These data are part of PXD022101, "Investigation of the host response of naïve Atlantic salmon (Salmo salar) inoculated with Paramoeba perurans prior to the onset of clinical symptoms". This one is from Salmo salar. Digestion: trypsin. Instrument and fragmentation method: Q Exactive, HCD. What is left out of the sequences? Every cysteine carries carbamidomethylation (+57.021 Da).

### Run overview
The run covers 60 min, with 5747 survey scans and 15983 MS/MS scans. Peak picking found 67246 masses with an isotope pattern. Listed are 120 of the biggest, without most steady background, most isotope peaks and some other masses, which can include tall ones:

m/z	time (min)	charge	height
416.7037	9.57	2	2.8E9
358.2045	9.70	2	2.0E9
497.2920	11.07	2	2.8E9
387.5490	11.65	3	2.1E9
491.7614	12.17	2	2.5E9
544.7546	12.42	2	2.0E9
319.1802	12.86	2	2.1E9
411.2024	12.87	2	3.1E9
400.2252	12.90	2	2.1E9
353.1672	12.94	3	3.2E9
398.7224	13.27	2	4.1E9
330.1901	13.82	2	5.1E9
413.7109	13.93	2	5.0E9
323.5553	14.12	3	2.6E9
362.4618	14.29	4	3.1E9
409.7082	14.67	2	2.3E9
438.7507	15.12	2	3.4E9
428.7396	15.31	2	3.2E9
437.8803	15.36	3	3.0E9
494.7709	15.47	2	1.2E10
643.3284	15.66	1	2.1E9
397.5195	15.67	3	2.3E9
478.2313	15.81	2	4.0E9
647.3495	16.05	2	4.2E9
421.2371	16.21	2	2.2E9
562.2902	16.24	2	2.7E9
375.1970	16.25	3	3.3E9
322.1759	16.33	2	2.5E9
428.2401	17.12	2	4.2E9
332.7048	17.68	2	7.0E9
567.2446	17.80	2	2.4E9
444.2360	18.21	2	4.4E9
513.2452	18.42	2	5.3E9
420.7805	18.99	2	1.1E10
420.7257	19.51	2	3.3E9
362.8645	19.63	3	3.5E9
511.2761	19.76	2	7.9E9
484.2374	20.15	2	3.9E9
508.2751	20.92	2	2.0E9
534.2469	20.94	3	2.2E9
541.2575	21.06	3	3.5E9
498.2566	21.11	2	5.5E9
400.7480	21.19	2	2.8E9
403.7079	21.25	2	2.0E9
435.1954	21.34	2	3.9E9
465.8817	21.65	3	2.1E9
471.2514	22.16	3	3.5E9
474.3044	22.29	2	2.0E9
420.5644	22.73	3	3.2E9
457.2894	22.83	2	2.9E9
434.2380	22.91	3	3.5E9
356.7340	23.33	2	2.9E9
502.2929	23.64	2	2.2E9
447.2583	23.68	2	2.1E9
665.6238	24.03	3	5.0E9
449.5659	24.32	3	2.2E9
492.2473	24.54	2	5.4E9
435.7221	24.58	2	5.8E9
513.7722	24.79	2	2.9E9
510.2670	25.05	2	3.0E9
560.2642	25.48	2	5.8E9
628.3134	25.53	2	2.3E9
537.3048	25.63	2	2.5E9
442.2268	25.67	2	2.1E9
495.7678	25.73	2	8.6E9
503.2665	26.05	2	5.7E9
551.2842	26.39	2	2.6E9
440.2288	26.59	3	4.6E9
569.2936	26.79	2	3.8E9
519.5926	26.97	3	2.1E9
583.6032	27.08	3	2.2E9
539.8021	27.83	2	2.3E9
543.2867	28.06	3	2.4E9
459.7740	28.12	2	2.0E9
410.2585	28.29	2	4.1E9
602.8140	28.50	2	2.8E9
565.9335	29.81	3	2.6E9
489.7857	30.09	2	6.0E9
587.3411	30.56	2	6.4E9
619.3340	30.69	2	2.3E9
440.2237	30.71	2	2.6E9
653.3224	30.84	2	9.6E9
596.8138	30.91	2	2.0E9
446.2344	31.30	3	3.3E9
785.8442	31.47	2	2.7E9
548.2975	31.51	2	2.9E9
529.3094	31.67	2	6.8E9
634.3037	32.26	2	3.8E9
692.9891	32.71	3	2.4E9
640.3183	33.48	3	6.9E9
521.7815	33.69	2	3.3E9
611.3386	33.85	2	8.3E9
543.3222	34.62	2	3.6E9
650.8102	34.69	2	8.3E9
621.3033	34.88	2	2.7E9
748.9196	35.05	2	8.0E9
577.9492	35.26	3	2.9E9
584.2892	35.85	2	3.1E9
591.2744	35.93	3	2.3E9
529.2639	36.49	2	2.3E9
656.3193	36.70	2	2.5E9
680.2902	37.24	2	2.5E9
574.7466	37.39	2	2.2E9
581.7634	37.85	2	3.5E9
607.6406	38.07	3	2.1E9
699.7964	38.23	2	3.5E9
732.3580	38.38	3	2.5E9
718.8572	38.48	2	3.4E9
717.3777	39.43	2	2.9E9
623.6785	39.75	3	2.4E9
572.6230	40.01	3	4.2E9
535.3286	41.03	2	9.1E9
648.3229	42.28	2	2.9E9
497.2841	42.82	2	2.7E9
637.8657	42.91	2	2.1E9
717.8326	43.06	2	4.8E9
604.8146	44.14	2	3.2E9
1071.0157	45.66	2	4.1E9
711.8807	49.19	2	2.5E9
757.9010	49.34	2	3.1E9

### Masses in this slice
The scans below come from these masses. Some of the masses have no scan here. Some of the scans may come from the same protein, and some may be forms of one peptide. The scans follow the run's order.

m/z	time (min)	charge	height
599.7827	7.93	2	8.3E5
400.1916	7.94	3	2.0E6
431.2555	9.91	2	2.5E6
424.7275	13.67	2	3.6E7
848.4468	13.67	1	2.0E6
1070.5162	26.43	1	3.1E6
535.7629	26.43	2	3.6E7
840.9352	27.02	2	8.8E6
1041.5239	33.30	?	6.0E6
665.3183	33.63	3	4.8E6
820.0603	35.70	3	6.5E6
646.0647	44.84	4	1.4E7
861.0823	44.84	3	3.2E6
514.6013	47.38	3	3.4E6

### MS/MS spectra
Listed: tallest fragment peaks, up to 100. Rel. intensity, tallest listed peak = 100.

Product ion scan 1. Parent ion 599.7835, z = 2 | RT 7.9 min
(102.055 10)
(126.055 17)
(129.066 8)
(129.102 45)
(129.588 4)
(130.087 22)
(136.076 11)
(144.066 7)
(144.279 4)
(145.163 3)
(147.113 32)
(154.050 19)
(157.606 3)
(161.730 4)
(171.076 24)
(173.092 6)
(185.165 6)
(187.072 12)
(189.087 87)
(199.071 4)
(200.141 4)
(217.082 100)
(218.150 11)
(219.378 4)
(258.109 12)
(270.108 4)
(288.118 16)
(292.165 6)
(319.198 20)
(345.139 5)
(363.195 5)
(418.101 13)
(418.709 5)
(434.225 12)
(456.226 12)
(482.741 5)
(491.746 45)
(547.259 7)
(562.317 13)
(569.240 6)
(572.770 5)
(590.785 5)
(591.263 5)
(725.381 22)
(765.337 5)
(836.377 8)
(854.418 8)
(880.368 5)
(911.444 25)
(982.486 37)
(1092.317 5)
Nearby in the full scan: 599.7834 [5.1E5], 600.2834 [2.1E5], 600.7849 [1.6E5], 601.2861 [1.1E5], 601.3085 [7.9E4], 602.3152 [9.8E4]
Interpretation: SEAGEYKDTAK
Confidence in the match: 99%
Identified fragments:
- y1, 147.113
- y2, 218.150
- y3, 319.198
- y4, 434.225
- y5, 562.317
- y6, 725.381
- y6++, 363.195
- y7, 854.418
- y8, 911.444
- y8++, 456.226
- y9, 982.486
- y9++, 491.746
- b2, 217.082
- b3, 288.118
- b4, 345.139
- b7, 765.337
- b8, 880.368
- y1-H2O, 129.102
- y1-NH3, 130.087
- y2-H2O, 200.141
- y7-H2O++, 418.709
- y9-H2O++, 482.741
- y10-H2O++, 547.259
- b2-H2O, 199.071
- b3-H2O, 270.108
- a2, 189.087
- precursor-H2O++, 590.785
- precursor-NH3++, 591.263
- int. AG, 129.066
- int. TA, 173.092
- int. GE, 187.072
- int. EAG, 258.109
- int. YK, 292.165
- immonium E, 102.055
- immonium Y, 136.076

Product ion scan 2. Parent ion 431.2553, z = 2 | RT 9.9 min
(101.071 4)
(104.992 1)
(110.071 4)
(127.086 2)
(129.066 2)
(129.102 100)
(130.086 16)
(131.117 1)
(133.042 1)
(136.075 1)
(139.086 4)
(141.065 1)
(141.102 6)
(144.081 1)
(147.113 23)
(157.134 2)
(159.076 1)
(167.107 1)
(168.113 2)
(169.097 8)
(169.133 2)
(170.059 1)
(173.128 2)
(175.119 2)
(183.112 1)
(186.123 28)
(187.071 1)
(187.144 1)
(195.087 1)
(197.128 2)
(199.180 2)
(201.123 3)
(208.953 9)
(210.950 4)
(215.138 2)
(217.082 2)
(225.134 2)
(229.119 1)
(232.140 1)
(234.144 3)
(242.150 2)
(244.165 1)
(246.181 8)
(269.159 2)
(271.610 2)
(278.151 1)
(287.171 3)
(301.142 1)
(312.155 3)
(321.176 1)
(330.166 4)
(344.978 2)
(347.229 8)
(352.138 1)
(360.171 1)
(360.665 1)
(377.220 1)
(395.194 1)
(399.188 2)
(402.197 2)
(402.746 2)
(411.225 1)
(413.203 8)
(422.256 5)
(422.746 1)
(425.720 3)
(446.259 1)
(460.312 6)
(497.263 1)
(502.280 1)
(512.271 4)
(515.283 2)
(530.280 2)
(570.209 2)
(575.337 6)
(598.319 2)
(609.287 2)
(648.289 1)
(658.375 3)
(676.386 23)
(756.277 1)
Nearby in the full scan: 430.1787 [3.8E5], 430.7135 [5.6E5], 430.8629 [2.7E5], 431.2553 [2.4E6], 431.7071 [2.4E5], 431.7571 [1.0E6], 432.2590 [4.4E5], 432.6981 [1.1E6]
Interpretation: GKTDITVK
Confidence in the match: 99%
Identified fragments:
- y1, 147.113
- y2, 246.181
- y3, 347.229
- y4, 460.312
- y5, 575.337
- y6, 676.386
- y7++, 402.746
- b2, 186.123
- b3, 287.171
- b4, 402.197
- b5, 515.283
- y1-H2O, 129.102
- y1-NH3, 130.086
- y6-H2O, 658.375
- b2-H2O, 168.113
- b2-NH3, 169.097
- b3-H2O, 269.159
- b6-H2O, 598.319
- precursor-NH3++, 422.746
- int. TDI-H2O, 312.155
- int. TDI, 330.166

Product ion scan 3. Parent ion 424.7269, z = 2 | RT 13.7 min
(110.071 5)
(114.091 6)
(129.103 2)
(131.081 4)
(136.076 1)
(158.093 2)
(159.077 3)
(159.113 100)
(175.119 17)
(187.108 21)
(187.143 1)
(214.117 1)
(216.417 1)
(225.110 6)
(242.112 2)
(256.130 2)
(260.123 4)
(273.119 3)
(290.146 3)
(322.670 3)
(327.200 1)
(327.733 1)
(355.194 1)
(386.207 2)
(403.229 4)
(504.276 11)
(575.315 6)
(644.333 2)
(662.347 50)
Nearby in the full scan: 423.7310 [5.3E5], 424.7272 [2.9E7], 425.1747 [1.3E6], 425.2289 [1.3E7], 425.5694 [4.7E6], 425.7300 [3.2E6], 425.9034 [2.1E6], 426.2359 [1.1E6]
Interpretation: SVSATIDR
Confidence in the match: 99%
Identified fragments:
- y1, 175.119
- y2, 290.146
- y3, 403.229
- y4, 504.276
- y5, 575.315
- y6, 662.347
- b2, 187.108
- y1-NH3, 158.093
- y2-NH3, 273.119
- y3-NH3, 386.207
- y6-H2O, 644.333
- y6-H2O++, 322.670
- b3-H2O, 256.130
- a2, 159.113
- int. SA-CO, 131.081
- int. SA, 159.077
- int. SAT-H2O, 242.112
- int. SAT, 260.123

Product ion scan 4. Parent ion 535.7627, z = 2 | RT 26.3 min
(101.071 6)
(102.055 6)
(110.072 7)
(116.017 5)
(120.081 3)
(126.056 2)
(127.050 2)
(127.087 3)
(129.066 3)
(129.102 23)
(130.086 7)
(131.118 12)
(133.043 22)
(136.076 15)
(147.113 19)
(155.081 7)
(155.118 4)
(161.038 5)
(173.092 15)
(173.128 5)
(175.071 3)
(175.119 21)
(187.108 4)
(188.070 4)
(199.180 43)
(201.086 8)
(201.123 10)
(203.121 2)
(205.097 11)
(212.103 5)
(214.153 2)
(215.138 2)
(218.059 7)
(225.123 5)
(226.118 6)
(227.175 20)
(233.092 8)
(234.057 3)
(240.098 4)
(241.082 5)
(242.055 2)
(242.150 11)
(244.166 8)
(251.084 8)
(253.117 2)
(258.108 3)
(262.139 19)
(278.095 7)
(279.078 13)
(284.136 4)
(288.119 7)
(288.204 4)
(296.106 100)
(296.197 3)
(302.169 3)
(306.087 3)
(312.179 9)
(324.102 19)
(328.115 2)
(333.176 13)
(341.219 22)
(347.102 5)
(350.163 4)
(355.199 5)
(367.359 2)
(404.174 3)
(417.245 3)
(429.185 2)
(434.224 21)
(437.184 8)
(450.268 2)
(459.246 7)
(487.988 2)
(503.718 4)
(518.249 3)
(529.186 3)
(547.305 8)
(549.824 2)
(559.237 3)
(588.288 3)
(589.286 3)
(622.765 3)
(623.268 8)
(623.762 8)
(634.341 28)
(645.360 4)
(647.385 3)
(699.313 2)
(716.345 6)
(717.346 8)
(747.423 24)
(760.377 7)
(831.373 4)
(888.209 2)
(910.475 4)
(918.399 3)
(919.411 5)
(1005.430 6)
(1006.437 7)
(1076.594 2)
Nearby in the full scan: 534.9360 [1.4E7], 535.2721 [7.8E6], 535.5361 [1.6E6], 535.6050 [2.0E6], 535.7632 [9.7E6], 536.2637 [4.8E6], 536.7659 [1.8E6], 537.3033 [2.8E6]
Interpretation: CYLSITADK
Confidence in the match: 99%
Identified fragments:
- y1, 147.113
- y2, 262.139
- y3, 333.176
- y4, 434.224
- y5, 547.305
- y6, 634.341
- y7, 747.423
- b2, 324.102
- b3, 437.184
- y1-H2O, 129.102
- y1-NH3, 130.086
- b2-H2O, 306.087
- a1, 133.043
- a2, 296.106
- int. TAD, 288.119
- int. SIT, 302.169
- immonium Y, 136.076
Likely interfering peptide: ILLQESSDQEFHR (3+, m/z 534.60): y1 175.119, b2 227.175, y2 312.179, y3 459.246, y4 588.288, y5 716.345, y6 831.373, y7 918.399, y8 1005.430

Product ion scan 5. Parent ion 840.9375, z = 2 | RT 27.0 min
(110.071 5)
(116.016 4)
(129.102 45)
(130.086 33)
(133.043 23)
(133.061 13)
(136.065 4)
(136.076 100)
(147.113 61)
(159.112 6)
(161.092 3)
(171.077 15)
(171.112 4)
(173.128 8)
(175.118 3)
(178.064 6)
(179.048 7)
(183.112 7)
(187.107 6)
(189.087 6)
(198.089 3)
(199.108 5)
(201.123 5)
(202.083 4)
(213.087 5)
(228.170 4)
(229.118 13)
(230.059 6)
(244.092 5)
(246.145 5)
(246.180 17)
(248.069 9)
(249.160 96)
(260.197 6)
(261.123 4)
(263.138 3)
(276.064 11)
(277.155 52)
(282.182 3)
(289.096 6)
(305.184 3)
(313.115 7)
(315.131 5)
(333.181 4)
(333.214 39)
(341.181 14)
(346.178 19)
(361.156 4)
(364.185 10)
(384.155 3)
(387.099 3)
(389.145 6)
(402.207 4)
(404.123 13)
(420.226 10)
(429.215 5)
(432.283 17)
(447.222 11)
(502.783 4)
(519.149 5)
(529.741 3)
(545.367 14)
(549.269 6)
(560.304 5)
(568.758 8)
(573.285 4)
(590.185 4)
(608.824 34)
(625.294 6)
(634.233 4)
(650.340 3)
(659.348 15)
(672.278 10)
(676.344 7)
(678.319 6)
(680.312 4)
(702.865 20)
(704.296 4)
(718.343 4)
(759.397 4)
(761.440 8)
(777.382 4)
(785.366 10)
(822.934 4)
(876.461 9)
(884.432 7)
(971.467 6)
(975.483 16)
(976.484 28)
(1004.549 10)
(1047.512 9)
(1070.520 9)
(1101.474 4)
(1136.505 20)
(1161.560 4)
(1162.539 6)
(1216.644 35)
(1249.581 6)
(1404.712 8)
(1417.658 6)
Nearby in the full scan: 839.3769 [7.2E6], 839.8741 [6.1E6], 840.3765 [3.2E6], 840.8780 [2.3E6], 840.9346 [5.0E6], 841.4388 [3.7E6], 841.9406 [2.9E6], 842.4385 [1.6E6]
Interpretation: YLSTPDKDTDIVSVK
Confidence in the match: 99%
Identified fragments:
- y1, 147.113
- y2, 246.180
- y3, 333.214
- y4, 432.283
- y5, 545.367
- y7, 761.440
- y8, 876.461
- y9, 1004.549
- y9++, 502.783
- y10++, 560.304
- y11, 1216.644
- y11++, 608.824
- y12++, 659.348
- y13, 1404.712
- y13++, 702.865
- y14++, 759.397
- b2, 277.155
- b3, 364.185
- b10, 1136.505
- b10++, 568.758
- b11, 1249.581
- b11++, 625.294
- b13++, 718.343
- y1-H2O, 129.102
- y1-NH3, 130.086
- y2-H2O, 228.170
- y12-H2O++, 650.340
- b3-H2O, 346.178
- b4-H2O, 447.222
- b13-H2O, 1417.658
- a2, 249.160
- int. VS-CO, 159.112
- int. ST-CO, 161.092
- int. ST-H2O, 171.077
- int. TP-CO, 171.112
- int. LS-CO, 173.128
- int. LS-H2O, 183.112
- int. VS, 187.107
- int. ST, 189.087
- int. TP, 199.108
- int. LS, 201.123
- int. PD, 213.087
- int. PDK, 341.181
- int. PDKDTD, 672.278
- immonium Y, 136.076
Likely interfering peptide: IDCQDAPTVEECIK (2+, m/z 839.38): b2 229.118, y2 260.197, b3 389.145, y3 420.226, y4 549.269, y6 777.382, y8 975.483

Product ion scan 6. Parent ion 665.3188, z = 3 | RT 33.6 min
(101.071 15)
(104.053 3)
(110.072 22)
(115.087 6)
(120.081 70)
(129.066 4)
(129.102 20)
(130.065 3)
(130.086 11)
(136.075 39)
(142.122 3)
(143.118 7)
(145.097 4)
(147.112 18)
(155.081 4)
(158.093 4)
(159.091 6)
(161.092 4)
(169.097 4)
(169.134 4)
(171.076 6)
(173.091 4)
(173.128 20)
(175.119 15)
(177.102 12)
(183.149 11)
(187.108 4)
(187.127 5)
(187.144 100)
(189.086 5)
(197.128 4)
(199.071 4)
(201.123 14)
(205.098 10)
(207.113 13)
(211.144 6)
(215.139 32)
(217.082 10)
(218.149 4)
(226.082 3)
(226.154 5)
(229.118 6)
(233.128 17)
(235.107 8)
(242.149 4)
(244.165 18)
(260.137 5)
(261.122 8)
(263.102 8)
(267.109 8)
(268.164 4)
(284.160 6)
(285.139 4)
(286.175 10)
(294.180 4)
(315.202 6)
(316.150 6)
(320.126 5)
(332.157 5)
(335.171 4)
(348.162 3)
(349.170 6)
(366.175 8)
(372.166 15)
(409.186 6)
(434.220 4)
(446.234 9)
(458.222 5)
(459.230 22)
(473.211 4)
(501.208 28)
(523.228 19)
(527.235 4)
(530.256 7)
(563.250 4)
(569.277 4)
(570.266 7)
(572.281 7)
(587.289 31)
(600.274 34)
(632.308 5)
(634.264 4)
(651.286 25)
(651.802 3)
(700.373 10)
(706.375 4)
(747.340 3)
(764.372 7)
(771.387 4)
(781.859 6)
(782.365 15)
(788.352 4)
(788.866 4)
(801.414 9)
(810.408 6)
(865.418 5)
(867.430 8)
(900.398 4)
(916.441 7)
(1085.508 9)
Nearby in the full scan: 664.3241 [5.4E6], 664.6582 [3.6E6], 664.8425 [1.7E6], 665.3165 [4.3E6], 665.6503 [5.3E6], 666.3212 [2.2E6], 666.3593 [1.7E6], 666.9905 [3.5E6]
Interpretation: AYHEVPLGFDTLQNSM[+15.9949]R
Confidence in the match: 99%
Identified fragments:
- y1, 175.119
- y3, 409.186
- y3++, 205.098
- y4, 523.228
- y5, 651.286
- y6, 764.372
- y7, 865.418
- b2, 235.107
- b3, 372.166
- b4, 501.208
- b5, 600.274
- b6++, 349.170
- b7, 810.408
- b8, 867.430
- b8++, 434.220
- y1-NH3, 158.093
- y4-CH4SO, 459.230
- y5-CH4SO, 587.289
- y5-NH3, 634.264
- y6-CH4SO, 700.373
- y6-NH3, 747.340
- y8-CH4SO, 916.441
- a2, 207.113
- a4, 473.211
- a5, 572.281
- int. PLG, 268.164
- int. HEV, 366.175
- int. DTLQ, 458.222
- int. PLGFD, 530.256
- immonium Q, 101.071
- immonium M, 104.053
- immonium H, 110.072
- immonium F, 120.081
- immonium Y, 136.075

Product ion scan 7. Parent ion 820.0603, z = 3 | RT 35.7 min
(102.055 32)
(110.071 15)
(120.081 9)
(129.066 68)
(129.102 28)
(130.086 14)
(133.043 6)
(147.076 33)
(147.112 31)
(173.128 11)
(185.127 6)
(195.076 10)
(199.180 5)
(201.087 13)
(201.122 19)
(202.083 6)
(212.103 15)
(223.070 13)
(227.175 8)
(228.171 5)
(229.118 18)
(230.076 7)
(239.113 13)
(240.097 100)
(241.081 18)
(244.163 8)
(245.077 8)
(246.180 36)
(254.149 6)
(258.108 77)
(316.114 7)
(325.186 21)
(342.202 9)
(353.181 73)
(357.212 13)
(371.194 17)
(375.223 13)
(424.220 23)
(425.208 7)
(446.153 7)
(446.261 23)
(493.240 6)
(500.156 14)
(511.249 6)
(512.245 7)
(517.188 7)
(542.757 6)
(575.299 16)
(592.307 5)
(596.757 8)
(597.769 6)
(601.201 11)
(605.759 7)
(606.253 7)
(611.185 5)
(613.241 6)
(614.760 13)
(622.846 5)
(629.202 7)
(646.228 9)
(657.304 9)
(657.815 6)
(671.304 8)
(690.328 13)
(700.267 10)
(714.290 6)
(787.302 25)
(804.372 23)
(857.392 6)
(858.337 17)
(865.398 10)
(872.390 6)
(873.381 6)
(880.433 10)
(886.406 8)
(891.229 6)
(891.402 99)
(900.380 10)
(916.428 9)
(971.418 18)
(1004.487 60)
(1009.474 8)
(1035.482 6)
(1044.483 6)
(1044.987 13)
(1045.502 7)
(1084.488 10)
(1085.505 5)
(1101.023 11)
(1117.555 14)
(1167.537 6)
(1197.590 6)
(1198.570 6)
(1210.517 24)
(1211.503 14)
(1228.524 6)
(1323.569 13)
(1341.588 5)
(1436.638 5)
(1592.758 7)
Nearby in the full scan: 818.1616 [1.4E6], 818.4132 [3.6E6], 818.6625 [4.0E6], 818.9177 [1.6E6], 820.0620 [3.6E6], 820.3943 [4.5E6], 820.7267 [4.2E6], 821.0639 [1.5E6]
Interpretation: EQLASVTHSCDLLLSNDEAEVK
Confidence in the match: 99%
Identified fragments:
- y1, 147.112
- y2, 246.180
- y3, 375.223
- y4, 446.261
- y5, 575.299
- y6, 690.328
- y7, 804.372
- y8, 891.402
- y9, 1004.487
- y10, 1117.555
- y14, 1592.758
- y15++, 865.398
- y19++, 1044.483
- y20++, 1101.023
- b2, 258.108
- b3, 371.194
- b11, 1228.524
- b11++, 614.760
- b12, 1341.588
- b12++, 671.304
- y1-H2O, 129.102
- y1-NH3, 130.086
- y2-H2O, 228.171
- y3-H2O, 357.212
- y8-H2O, 873.381
- y19-H2O++, 1035.482
- b2-H2O, 240.097
- b2-NH3, 241.081
- b3-H2O, 353.181
- b4-H2O, 424.220
- b4-NH3, 425.208
- b5-H2O, 511.249
- b11-H2O, 1210.517
- b11-NH3, 1211.503
- b11-H2O++, 605.759
- b11-NH3++, 606.253
- a1, 102.055
- int. VT-CO, 173.128
- int. LA, 185.127
- int. LL-CO, 199.180
- int. EA, 201.087
- int. VT, 201.122
- int. SN, 202.083
- int. LL, 227.175
- int. DL, 229.118
- int. ND, 230.076
- int. TH, 239.113
- int. DE, 245.077
- int. DEA, 316.114
- int. DLL, 342.202
- int. SNDE, 446.153
- int. HSCD, 500.156
- immonium H, 110.071
- immonium C(cam), 133.043
- y19++ 13C, 1044.987

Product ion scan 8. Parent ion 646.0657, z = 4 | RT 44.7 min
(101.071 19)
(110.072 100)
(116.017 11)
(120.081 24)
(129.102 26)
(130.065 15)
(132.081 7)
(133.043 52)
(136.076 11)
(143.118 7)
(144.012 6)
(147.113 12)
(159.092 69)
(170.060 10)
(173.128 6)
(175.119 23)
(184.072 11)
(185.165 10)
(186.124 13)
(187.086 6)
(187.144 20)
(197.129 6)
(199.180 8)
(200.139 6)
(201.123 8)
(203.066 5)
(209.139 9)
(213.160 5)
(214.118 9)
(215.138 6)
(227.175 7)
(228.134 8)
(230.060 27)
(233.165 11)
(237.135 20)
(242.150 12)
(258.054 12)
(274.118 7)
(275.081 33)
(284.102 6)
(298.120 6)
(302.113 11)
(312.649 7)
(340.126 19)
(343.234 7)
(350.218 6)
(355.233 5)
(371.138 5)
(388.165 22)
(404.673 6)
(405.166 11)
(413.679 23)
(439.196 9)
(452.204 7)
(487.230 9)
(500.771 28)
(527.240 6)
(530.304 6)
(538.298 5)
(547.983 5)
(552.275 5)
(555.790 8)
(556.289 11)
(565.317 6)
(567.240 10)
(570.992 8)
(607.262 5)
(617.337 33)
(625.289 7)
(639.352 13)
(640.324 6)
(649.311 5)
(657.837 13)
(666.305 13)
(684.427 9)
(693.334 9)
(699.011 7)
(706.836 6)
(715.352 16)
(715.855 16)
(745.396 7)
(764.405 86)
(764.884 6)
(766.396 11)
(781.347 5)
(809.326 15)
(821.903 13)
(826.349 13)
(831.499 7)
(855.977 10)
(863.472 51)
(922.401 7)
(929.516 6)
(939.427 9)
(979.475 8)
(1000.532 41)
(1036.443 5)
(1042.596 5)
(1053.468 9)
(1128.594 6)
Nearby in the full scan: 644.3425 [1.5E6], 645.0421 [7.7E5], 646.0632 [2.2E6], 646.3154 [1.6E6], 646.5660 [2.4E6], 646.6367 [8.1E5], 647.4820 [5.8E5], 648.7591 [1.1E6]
Interpretation: CNLVHSDINVDWQHVFSQNLR
Confidence in the match: 99%
Identified fragments:
- y1, 175.119
- y4, 530.304
- y5, 617.337
- y6, 764.405
- y7, 863.472
- y8, 1000.532
- y8++, 500.771
- y9, 1128.594
- y10++, 657.837
- y11++, 715.352
- y12++, 764.884
- y13++, 821.903
- y16++, 979.475
- y17+++, 699.011
- b2, 275.081
- b3, 388.165
- b4, 487.230
- b5++, 312.649
- b7, 826.349
- b7++, 413.679
- b8, 939.427
- b9, 1053.468
- b9++, 527.240
- y9-H2O++, 555.790
- y9-NH3++, 556.289
- y11-NH3++, 706.836
- b2-NH3, 258.054
- b3-NH3, 371.138
- b5-NH3, 607.262
- b7-NH3, 809.326
- b7-H2O++, 404.673
- b7-NH3++, 405.166
- b8-NH3, 922.401
- b9-NH3, 1036.443
- b11-H2O++, 625.289
- a1, 133.043
- int. LV-CO, 185.165
- int. NV-CO, 186.124
- int. NL-CO, 200.139
- int. SD, 203.066
- int. VH-CO, 209.139
- int. LV, 213.160
- int. NV, 214.118
- int. NL, 228.134
- int. VH, 237.135
- int. DW-CO, 274.118
- int. DW, 302.113
- int. HSD, 340.126
- int. LVH, 350.218
- int. VHSD, 439.196
- int. WQH, 452.204
- immonium Q, 101.071
- immonium H, 110.072
- immonium F, 120.081
- immonium W, 159.092
- y11++ 13C, 715.855

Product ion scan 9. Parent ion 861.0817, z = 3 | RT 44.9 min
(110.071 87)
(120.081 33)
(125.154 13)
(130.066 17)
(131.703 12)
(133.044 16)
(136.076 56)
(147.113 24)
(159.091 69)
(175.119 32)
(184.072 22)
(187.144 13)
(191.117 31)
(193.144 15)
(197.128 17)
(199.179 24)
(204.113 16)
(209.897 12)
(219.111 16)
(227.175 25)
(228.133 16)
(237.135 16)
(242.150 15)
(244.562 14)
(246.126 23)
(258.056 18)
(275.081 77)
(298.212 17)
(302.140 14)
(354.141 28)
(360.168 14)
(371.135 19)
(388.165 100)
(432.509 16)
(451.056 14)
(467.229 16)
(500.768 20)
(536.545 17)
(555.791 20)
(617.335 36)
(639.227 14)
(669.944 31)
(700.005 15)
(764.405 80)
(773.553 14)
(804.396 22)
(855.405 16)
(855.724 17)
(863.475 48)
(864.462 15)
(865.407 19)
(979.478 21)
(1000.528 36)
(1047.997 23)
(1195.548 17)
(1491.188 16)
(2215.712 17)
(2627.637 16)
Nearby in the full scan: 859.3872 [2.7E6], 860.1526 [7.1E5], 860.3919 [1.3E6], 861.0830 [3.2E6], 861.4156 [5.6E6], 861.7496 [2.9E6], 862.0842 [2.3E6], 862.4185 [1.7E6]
The same neutral mass as scan 8, at another charge and at about the same time. Shared peaks include scan 8's b3, y1, y5, y6, y7, y8, y8++ and y16++.
Interpretation: CNLVHSDINVDWQHVFSQNLR
Confidence in the match: 90%
Identified fragments:
- y1, 175.119
- y5, 617.335
- y6, 764.405
- y7, 863.475
- y8, 1000.528
- y8++, 500.768
- y16++, 979.478
- y17++, 1047.997
- b2, 275.081
- b3, 388.165
- y9-H2O++, 555.791
- b2-NH3, 258.056
- b3-NH3, 371.135
- b20-NH3++, 1195.548
- a1, 133.044
- a3, 360.168
- precursor-NH3+++, 855.405
- int. NL, 228.133
- int. VH, 237.135
- immonium H, 110.071
- immonium F, 120.081
- immonium W, 159.091

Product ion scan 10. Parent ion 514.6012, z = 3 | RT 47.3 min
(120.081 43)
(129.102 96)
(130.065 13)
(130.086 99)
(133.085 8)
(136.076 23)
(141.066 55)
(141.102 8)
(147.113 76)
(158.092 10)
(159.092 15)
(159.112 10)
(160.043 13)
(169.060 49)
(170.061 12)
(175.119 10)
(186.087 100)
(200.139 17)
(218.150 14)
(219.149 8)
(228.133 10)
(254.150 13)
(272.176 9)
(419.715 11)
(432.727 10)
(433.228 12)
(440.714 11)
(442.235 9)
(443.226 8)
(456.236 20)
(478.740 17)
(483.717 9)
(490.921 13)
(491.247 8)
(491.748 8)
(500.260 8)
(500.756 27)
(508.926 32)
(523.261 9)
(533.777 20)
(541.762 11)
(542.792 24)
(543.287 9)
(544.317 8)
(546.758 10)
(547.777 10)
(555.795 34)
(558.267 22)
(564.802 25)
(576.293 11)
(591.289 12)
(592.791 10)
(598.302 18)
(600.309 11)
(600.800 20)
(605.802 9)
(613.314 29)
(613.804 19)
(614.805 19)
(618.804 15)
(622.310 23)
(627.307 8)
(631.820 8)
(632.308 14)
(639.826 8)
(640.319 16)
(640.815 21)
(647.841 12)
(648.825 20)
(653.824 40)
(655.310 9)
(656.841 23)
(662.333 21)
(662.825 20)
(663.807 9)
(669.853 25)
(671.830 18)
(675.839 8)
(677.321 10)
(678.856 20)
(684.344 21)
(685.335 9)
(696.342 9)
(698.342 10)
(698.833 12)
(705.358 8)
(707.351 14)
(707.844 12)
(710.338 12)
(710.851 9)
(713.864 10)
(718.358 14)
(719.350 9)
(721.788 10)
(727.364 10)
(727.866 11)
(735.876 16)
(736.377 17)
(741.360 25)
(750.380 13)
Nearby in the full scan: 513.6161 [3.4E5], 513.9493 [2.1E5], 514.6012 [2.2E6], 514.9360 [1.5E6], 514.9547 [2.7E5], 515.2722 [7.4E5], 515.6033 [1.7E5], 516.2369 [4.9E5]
Interpretation: no reliable match

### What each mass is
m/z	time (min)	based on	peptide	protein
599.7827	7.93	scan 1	SEAGEYKDTAK	apoba
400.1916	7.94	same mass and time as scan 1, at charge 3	SEAGEYKDTAK	apoba
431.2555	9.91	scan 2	GKTDITVK	apoba
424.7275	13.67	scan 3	SVSATIDR	apoba
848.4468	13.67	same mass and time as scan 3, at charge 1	SVSATIDR	apoba
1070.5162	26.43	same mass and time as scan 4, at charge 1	CYLSITADK	apoba
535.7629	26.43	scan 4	CYLSITADK	apoba
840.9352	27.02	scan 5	YLSTPDKDTDIVSVK	apoba
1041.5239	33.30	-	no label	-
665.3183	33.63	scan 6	AYHEVPLGFDTLQNSM[+15.9949]R	apoba
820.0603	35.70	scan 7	EQLASVTHSCDLLLSNDEAEVK	apoba
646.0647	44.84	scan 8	CNLVHSDINVDWQHVFSQNLR	apoba
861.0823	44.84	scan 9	CNLVHSDINVDWQHVFSQNLR	apoba
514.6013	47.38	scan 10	no label	-

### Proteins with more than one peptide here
- Scans 1, 2, 3, 4, 5, 6, 7, 8 and 9: 8 peptides of Apolipoprotein B-100 (apoba, A0A1S3SQ44). These scans cover residues 3429-3436, 3560-3568, 3577-3598, 3914-3934, 4005-4019, 4091-4107, 4159-4166 and 4278-4288 of its 4369 residues.